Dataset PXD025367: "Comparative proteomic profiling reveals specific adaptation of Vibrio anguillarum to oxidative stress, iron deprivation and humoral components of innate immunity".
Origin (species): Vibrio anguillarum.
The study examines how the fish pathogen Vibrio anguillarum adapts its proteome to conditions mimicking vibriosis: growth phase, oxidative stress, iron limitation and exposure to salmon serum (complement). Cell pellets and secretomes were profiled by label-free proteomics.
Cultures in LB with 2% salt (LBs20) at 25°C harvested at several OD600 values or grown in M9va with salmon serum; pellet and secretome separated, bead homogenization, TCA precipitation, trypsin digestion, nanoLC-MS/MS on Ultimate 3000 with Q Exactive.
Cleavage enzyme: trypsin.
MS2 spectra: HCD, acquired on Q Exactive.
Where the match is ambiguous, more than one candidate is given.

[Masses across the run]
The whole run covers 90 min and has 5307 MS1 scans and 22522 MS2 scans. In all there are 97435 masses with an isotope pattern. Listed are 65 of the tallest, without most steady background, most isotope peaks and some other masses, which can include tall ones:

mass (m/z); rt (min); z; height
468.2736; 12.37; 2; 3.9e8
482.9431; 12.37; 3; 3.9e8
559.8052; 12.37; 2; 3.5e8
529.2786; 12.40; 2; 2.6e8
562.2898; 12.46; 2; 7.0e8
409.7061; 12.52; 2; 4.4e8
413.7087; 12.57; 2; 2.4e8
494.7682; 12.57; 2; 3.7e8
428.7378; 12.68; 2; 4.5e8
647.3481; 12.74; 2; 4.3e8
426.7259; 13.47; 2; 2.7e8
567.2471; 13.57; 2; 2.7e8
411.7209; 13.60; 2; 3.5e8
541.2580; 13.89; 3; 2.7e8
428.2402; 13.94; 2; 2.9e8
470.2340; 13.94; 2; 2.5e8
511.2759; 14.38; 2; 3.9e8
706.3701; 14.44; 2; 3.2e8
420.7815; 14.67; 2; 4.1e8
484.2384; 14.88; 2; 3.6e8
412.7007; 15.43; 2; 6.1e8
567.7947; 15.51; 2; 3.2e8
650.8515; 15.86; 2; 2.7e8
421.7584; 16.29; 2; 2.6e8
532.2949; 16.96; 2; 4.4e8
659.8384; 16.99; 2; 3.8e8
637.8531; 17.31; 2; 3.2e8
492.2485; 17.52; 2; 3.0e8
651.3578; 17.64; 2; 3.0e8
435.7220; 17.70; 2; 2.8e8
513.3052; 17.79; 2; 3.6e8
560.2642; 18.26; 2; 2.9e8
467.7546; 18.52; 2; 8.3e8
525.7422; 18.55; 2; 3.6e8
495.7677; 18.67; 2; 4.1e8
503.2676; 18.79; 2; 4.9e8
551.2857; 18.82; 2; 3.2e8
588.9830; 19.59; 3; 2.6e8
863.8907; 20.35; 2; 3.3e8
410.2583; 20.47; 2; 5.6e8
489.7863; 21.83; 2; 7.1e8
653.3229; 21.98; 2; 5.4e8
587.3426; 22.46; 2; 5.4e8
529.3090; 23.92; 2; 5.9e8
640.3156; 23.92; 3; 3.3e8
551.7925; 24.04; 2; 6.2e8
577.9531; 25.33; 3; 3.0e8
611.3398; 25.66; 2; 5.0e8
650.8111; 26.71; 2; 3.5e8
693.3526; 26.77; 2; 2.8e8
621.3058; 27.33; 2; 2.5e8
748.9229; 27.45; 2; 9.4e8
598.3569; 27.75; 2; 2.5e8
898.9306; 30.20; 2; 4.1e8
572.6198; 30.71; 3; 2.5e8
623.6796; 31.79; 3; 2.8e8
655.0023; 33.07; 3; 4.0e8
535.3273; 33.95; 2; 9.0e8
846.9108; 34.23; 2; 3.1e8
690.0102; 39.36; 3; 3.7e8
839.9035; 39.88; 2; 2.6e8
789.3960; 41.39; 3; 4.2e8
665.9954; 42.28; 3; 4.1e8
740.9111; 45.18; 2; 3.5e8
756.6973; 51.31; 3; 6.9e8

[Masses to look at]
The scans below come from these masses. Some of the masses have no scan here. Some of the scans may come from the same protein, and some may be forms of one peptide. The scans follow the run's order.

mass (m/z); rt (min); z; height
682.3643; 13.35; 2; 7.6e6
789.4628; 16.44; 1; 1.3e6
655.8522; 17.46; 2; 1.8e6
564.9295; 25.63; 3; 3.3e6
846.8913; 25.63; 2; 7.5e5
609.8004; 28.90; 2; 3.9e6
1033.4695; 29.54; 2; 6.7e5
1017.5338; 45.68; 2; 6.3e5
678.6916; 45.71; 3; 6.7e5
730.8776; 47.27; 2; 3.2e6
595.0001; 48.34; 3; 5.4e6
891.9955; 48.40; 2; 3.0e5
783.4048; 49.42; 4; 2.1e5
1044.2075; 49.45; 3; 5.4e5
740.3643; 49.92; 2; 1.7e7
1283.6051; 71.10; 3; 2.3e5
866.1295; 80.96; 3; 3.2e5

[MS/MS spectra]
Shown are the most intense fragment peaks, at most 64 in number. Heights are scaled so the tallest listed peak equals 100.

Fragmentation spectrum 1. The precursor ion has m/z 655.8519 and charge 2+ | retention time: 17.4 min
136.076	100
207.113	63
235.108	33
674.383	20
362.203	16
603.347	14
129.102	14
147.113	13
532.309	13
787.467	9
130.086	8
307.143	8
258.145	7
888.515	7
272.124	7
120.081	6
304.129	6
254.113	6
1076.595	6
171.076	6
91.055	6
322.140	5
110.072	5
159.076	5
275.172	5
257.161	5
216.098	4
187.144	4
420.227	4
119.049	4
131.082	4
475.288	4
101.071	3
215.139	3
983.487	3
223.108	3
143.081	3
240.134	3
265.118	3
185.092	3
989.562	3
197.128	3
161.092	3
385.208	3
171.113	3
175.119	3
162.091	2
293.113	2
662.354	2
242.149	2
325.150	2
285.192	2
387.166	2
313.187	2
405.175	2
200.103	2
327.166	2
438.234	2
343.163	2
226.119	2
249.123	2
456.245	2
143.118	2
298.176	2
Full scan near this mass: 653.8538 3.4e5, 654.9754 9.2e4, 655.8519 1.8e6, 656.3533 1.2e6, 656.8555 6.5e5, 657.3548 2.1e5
Annotated peaks: immonium Q 101.071, y1-H2O 129.102, y1-NH3 130.086, AS-CO internal 131.082, immonium Y 136.076, AA internal 143.081, GL-CO internal 143.118, y1 147.113, AS internal 159.076, GL internal 171.113, TL-CO internal 187.144, TL-H2O internal 197.128, AAG internal 200.103, a2 207.113, TL internal 215.139, SQ internal 216.098, b2 235.108, AGL internal 242.149, y2-H2O 257.161, y2-NH3 258.145, y2 275.172, b3-H2O 304.129, LAAG internal 313.187, b3 322.140, y3 362.203, b4-H2O 405.175, y4 475.288, y5 532.309, y6 603.347, y7 674.383, y8 787.467, y9 888.515, y10 989.562, y11 1076.595
Peptide: YASTTLAAGLSQK, 0.99
From: Transporter (EAY07_00235, A0AAW4AYE4)

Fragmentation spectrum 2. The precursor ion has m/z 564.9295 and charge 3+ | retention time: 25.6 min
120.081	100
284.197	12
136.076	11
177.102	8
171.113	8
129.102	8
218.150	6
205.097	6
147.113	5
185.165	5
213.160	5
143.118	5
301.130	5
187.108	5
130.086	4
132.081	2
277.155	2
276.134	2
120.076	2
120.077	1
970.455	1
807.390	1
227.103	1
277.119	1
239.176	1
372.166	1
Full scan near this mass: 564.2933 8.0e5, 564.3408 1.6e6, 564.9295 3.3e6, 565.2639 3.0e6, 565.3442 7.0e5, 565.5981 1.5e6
Annotated peaks: immonium F 120.081, y1-H2O 129.102, y1-NH3 130.086, immonium Y 136.076, y1 147.113, a2 177.102, b2 205.097, y2 218.150, PE internal 227.103, GFA internal 276.134, EF internal 277.119, YH internal 301.130, AYH internal 372.166, y7 807.390, y8 970.455
Peptide: FGFAYHYSPEFEAK, 0.90
From: Transporter (EAY07_00235, A0AAW4AYE4)

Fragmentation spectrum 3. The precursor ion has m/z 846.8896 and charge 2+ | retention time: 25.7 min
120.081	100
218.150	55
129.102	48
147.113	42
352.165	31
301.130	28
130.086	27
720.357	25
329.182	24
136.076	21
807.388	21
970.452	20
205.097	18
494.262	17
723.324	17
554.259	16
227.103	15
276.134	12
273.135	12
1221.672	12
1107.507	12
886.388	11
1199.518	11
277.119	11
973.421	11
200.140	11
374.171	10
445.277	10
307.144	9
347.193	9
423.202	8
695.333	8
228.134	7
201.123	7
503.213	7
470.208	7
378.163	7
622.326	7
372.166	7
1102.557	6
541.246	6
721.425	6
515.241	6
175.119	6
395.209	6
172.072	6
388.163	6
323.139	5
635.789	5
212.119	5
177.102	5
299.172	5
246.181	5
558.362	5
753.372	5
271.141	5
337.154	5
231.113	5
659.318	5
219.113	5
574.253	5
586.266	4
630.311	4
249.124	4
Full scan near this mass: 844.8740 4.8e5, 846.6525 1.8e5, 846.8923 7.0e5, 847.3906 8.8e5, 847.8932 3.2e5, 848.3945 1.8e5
Same neutral mass as scan 2, in a different charge state and at about the same time. The peaks in common include that scan's b2, y1, y2, y7 and y8.
Annotated peaks: immonium F 120.081, y1-H2O 129.102, y1-NH3 130.086, immonium Y 136.076, y1 147.113, a2 177.102, y2-H2O 200.140, y2-NH3 201.123, b2 205.097, y2 218.150, FA internal 219.113, PE internal 227.103, EF-CO internal 249.124, YH-CO internal 273.135, GFA internal 276.134, EF internal 277.119, YH internal 301.130, y3-H2O 329.182, y3 347.193, b3 352.165, AYH internal 372.166, PEF internal 374.171, HYS internal 388.163, a4 395.209, b4 423.202, y4 494.262, PEFE internal 503.213, y9^2 554.259, PEFEA internal 574.253, b5 586.266, y10^2 635.789, a6 695.333, y6 720.357, b6 723.324, y7 807.388, b7 886.388, y8 970.452, b8 973.421, y9 1107.507, b10 1199.518
Peptide: FGFAYHYSPEFEAK, 0.99
From: Transporter (EAY07_00235, A0AAW4AYE4)

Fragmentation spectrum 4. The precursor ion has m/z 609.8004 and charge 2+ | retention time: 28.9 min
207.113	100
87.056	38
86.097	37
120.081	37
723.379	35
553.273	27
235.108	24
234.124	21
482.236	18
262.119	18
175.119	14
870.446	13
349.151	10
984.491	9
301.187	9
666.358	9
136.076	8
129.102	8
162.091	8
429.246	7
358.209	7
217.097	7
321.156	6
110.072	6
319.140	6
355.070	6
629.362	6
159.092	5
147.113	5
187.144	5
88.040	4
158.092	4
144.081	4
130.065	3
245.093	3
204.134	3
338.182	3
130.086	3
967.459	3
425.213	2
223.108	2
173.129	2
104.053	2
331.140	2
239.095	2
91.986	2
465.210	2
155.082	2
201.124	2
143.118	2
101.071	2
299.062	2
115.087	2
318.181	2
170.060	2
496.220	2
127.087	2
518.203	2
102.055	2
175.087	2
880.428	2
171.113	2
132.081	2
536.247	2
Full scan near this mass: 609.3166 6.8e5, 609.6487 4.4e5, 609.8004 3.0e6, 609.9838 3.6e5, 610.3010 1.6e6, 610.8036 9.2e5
Annotated peaks: immonium L/I 86.097, immonium N 87.056, immonium F 120.081, immonium Y 136.076, GL-CO internal 143.118, y1-NH3 158.092, GL internal 171.113, y1 175.119, a2 207.113, b2-H2O 217.097, FN-CO internal 234.124, b2 235.108, FN internal 262.119, FGL internal 318.181, NFG internal 319.140, a3 321.156, b3-H2O 331.140, y2 338.182, b3 349.151, y3 425.213, y4-NH3 465.210, y4 482.236, b4 496.220, y5-NH3 536.247, y5 553.273, y6 666.358, y7 723.379, y8 870.446, y9-NH3 967.459, y9 984.491
Peptide: SFNFGLAGSYR, 0.99
From: Transporter (EAY07_00235, A0AAW4AYE4)
Likely interfering peptide: WAMHTAIGDTISIAGPGK [z=3] - y1 147.113, y2 204.134, y3 301.187, y4 358.209, y5 429.246, y7 629.362

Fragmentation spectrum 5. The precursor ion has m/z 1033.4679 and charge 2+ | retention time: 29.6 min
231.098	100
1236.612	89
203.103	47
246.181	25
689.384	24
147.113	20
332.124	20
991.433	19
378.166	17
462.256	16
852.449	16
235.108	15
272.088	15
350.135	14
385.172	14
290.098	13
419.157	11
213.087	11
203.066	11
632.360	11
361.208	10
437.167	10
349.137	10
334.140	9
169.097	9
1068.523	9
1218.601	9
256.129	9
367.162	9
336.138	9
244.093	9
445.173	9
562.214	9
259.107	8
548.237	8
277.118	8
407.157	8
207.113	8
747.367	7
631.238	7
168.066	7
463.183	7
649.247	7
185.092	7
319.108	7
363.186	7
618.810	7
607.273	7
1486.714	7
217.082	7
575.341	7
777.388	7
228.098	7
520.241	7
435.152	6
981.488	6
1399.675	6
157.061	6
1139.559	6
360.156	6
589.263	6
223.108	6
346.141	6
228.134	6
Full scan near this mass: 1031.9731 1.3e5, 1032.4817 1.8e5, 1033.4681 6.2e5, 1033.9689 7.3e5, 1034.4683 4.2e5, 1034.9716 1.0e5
Annotated peaks: y1 147.113, PA internal 169.097, SD internal 203.066, a2 203.103, FS-CO internal 207.113, b2-H2O 213.087, SE internal 217.082, GGL internal 228.134, b2 231.098, FS internal 235.108, y2 246.181, PAS internal 256.129, EF-H2O internal 259.107, SDS-H2O internal 272.088, EF internal 277.118, SDS internal 290.098, FSD-H2O internal 332.124, FSD internal 350.135, b3-H2O 360.156, y3 361.208, b3 378.166, PASE internal 385.172, EYGG internal 407.157, FSDS internal 437.167, y4 462.256, DSYP internal 463.183, PASEY internal 548.237, b5-H2O 562.214, y5 575.341, y12^2 618.810, y6 632.360, b6-H2O 649.247, y7 689.384, y8 852.449, y9 981.488, y10 1068.523, y11 1139.559, y12-H2O 1218.601, y12 1236.612, y13 1399.675, y14 1486.714
Peptide: TEFSDSYPASEYGGLTDVK, 0.99
From: Transporter (EAY07_00235, A0AAW4AYE4)

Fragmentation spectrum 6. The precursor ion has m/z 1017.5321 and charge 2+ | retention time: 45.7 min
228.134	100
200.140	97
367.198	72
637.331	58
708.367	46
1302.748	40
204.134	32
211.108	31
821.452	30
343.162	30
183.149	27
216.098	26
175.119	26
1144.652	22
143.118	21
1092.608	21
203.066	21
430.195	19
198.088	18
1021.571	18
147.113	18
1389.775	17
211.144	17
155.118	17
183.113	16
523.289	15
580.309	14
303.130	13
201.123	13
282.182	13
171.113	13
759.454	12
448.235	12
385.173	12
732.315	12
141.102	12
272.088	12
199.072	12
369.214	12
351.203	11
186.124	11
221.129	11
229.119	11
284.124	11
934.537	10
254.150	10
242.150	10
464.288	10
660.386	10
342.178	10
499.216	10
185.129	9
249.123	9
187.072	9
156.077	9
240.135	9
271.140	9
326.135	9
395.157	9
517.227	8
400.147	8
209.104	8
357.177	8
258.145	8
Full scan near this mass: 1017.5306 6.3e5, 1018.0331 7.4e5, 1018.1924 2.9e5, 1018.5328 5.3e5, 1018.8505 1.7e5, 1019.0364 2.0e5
Annotated peaks: y1 147.113, SI-H2O internal 183.113, PI-CO internal 183.149, IA internal 185.129, y2-H2O 186.124, SQ-H2O internal 198.088, a2 200.140, SI internal 201.123, DS internal 203.066, y2 204.134, b2-NH3 211.108, PI internal 211.144, SQ internal 216.098, b2 228.134, LD internal 229.119, LAG internal 242.150, GGGV internal 271.140, PIA internal 282.182, SSQ internal 303.130, b3-NH3 326.135, b3 343.162, y3 367.198, SPIA internal 369.214, b4 430.195, b5-H2O 499.216, b5 517.227, y5 523.289, y6 580.309, y7 637.331, y8 708.367, b7 732.315, y9 821.452, y10 934.537, y11 1021.571, y12 1092.608, y14 1302.748, y15 1389.775
Peptide: NLDSSQSPIASILAGGGVYGK, 0.99
From: Transporter (EAY07_00235, A0AAW4AYE4)

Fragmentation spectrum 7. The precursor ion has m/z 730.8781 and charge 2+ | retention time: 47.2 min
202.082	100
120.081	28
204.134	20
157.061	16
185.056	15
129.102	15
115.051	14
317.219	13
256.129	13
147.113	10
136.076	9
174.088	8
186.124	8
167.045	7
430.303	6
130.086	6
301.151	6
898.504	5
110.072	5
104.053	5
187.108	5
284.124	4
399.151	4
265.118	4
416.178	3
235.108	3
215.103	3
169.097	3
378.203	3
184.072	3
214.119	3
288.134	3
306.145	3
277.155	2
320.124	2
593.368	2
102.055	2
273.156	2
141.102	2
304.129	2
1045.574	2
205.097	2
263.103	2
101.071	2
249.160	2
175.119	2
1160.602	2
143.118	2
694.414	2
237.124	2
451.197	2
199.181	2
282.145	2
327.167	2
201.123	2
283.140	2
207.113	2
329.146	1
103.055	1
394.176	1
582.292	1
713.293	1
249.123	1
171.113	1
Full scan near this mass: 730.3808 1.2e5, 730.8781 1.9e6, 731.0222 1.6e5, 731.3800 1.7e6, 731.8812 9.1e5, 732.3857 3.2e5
Annotated peaks: immonium F 120.081, y1-H2O 129.102, y1-NH3 130.086, immonium Y 136.076, LG-CO internal 143.118, y1 147.113, LG internal 171.113, a2 174.088, b2-H2O 184.072, b2-NH3 185.056, y2-H2O 186.124, y2-NH3 187.108, b2 202.082, y2 204.134, FG internal 205.097, NV internal 214.119, VD internal 215.103, DF-CO internal 235.108, TY-CO internal 237.124, FT internal 249.123, YL-CO internal 249.160, DF internal 263.103, TY internal 265.118, a3 273.156, YL internal 277.155, b3-H2O 283.140, b3-NH3 284.124, GFT-H2O internal 288.134, b3 301.151, GFT internal 306.145, y3 317.219, DFG internal 320.124, NVD internal 329.146, TYL internal 378.203, b4-NH3 399.151, b4 416.178, y4 430.303, y5 593.368, y6 694.414, y8 898.504, y9 1045.574, y10 1160.602
Peptide: SNVDFGFTYLLGK, 0.99
From: Transporter (EAY07_00235, A0AAW4AYE4)

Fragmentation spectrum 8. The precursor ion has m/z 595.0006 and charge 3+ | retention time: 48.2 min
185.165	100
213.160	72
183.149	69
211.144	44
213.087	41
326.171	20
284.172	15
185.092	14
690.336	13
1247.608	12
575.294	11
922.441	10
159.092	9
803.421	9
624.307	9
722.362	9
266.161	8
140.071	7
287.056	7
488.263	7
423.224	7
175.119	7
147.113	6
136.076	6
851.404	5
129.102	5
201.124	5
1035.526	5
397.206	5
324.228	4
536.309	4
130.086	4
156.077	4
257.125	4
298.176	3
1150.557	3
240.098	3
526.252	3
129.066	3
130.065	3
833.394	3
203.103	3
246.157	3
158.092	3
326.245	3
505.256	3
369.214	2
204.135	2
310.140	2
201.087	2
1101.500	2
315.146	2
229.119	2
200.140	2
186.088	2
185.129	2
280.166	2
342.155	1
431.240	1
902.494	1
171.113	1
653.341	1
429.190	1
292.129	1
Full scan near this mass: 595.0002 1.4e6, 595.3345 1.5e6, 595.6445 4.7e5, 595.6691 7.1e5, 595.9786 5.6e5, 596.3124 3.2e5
Annotated peaks: y1-H2O 129.102, y1-NH3 130.086, y1 147.113, LP-CO internal 183.149, PD-CO internal 185.092, IA internal 185.129, a2 185.165, AE internal 201.087, DI-CO internal 201.124, LP internal 211.144, PD internal 213.087, b2 213.160, DI internal 229.119, y2-H2O 266.161, y2 284.172, FSG internal 292.129, LPL internal 324.228, LPD internal 326.171, b3 326.245, GFH internal 342.155, PDIA internal 397.206, PLPD internal 423.224, SGFH internal 429.190, y3 431.240, y4 488.263, PDIAE internal 526.252, PLPDI internal 536.309, y5 575.294, y11^2 624.307, y6 722.362, y7-H2O 833.394, y7 851.404, y8 922.441, y9 1035.526, y10 1150.557, y11 1247.608
Peptide: IVLPLPDIAEFSGFHK, 0.99
From: Transporter (EAY07_00235, A0AAW4AYE4)

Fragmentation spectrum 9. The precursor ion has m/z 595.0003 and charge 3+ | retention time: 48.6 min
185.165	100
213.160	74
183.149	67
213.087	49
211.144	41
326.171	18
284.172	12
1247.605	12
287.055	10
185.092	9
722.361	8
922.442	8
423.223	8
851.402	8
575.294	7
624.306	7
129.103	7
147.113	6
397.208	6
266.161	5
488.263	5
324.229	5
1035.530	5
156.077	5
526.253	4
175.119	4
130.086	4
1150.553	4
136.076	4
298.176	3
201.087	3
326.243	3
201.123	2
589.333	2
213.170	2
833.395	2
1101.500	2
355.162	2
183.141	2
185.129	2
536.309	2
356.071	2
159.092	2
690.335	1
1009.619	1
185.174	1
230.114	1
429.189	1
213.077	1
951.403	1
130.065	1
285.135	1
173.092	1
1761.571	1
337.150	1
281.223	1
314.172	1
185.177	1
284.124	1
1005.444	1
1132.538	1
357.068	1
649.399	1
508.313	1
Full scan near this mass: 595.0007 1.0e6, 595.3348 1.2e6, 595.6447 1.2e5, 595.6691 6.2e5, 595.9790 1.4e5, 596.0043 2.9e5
The same precursor as scan 8 and at about the same time. The peaks in common include scan 8's y5, y6, y7, y8, y9, y10, y11 and y11^2.
Annotated peaks: y1-H2O 129.103, y1-NH3 130.086, y1 147.113, AE-CO internal 173.092, LP-CO internal 183.149, PD-CO internal 185.092, IA internal 185.129, a2 185.165, AE internal 201.087, LP internal 211.144, PD internal 213.087, b2 213.160, y2-H2O 266.161, y2 284.172, FH internal 285.135, IAE internal 314.172, LPL internal 324.229, LPD internal 326.171, b3 326.243, PDIA internal 397.208, PLPD internal 423.223, SGFH internal 429.189, y4 488.263, PDIAE internal 526.253, PLPDI internal 536.309, y5 575.294, y11^2 624.306, y6 722.361, y7-H2O 833.395, y7 851.402, y8 922.442, y9 1035.530, y10-H2O 1132.538, y10 1150.553, y11 1247.605
Peptide: IVLPLPDIAEFSGFHK, 0.99
From: Transporter (EAY07_00235, A0AAW4AYE4)

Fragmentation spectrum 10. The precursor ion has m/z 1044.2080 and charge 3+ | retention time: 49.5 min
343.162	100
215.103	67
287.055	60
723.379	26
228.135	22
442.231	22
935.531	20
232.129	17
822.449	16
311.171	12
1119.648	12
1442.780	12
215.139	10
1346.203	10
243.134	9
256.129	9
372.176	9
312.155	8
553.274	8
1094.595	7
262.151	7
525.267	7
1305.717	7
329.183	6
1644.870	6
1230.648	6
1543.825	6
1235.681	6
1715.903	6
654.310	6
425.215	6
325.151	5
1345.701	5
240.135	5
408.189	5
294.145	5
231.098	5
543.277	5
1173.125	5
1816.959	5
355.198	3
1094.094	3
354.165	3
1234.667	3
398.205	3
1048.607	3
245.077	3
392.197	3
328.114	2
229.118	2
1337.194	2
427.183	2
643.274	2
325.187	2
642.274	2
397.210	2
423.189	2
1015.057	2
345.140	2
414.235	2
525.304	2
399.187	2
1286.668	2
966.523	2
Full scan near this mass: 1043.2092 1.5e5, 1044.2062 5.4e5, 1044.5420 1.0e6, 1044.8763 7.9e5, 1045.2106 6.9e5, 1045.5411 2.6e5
Annotated peaks: b2 215.103, LT internal 215.139, VQ internal 228.135, TE internal 231.098, y2 262.151, QVT-H2O internal 311.171, b3-H2O 325.151, QVT internal 329.183, b3 343.162, TEN internal 345.140, y3-NH3 408.189, a4 414.235, y3 425.215, b4 442.231, b5-H2O 525.267, b5 543.277, y4 553.274, b6-H2O 654.310, y6 723.379, y7 822.449, y8 935.531, y19^2 1015.057, y9 1048.607, y21^2 1094.094, y21^2+i 1094.595, y10 1119.648, y23^2 1173.125, y12 1305.717, y13 1442.780, y14 1543.825, y15 1644.870, y16 1715.903, y17 1816.959
Peptide: DVQVTENSAGTVLTATTHADAILVGLQYSR, 0.99
From: Transporter (EAY07_00235, A0AAW4AYE4)

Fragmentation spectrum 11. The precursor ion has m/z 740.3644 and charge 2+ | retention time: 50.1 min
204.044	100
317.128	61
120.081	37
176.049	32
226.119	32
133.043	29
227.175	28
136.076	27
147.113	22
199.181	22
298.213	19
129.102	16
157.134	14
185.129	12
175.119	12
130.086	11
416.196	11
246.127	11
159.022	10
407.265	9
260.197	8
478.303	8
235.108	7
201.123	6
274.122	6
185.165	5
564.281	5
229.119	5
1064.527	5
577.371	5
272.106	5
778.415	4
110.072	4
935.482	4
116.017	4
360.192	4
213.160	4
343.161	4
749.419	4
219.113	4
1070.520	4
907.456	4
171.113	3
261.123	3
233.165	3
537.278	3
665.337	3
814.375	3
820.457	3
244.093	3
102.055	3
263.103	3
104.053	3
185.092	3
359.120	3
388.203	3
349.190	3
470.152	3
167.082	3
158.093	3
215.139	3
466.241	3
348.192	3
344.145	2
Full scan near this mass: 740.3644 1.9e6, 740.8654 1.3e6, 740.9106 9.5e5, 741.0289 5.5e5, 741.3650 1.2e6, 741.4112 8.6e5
Annotated peaks: none made
Peptide: unidentified
Some peaks fit a peptide that may have been co-isolated: LLALYETISQAMK [z=2] - y1 147.113, b2 227.175, b3 298.213, y3 349.190, y5 564.281, y7 778.415, y8 907.456, y9 1070.520

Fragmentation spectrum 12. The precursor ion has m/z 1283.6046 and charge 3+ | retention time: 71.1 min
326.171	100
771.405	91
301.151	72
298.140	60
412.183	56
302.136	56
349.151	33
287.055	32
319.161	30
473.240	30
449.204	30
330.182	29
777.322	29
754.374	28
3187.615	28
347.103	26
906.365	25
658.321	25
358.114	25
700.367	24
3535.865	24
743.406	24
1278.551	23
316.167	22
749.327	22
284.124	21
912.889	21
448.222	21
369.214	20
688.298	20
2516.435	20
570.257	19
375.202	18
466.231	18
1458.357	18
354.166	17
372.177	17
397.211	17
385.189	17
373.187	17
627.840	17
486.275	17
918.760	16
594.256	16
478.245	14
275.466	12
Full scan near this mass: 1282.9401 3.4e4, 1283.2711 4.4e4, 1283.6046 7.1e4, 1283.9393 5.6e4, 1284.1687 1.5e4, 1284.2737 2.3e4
Annotated peaks: none made
Peptide: unknown

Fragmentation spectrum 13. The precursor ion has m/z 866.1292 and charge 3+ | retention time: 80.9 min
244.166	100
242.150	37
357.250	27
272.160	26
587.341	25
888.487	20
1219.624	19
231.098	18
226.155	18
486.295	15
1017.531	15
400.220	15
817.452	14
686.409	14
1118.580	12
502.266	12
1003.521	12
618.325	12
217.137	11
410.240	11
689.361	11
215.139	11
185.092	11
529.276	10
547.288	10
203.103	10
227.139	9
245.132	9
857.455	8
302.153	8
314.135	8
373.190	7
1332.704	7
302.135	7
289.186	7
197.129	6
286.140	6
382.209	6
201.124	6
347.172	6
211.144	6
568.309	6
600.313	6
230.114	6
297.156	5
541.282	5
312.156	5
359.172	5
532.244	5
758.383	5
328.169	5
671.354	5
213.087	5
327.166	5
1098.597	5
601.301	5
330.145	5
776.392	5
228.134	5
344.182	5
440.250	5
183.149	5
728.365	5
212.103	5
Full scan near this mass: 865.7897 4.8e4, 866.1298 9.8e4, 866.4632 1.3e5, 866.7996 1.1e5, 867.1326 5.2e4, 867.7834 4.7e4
Annotated peaks: none made
Peptide: unidentified

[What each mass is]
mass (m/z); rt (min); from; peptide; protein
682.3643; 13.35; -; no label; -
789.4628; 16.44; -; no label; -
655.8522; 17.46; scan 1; YASTTLAAGLSQK; Transporter (A0AAW4AYE4)
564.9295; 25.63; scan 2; FGFAYHYSPEFEAK; Transporter (A0AAW4AYE4)
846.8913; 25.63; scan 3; FGFAYHYSPEFEAK; Transporter (A0AAW4AYE4)
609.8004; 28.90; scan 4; SFNFGLAGSYR; Transporter (A0AAW4AYE4)
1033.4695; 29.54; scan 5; TEFSDSYPASEYGGLTDVK; Transporter (A0AAW4AYE4)
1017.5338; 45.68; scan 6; NLDSSQSPIASILAGGGVYGK; Transporter (A0AAW4AYE4)
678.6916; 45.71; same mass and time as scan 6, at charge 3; NLDSSQSPIASILAGGGVYGK; Transporter (A0AAW4AYE4)
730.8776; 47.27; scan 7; SNVDFGFTYLLGK; Transporter (A0AAW4AYE4)
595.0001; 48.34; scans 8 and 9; IVLPLPDIAEFSGFHK; Transporter (A0AAW4AYE4)
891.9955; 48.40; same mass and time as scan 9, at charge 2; IVLPLPDIAEFSGFHK; Transporter (A0AAW4AYE4)
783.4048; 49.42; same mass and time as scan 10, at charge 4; DVQVTENSAGTVLTATTHADAILVGLQYSR; Transporter (A0AAW4AYE4)
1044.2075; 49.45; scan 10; DVQVTENSAGTVLTATTHADAILVGLQYSR; Transporter (A0AAW4AYE4)
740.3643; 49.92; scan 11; no label; -
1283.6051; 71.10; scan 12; no label; -
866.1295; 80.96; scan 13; no label; -

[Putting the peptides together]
- Scans 1, 2, 3, 4, 5, 6, 7, 8, 9 and 10: 8 peptides of Transporter (EAY07_00235, A0AAW4AYE4). These scans cover residues 140-169, 192-204, 242-255, 262-277, 304-324 and 387-429 of its 431 residues.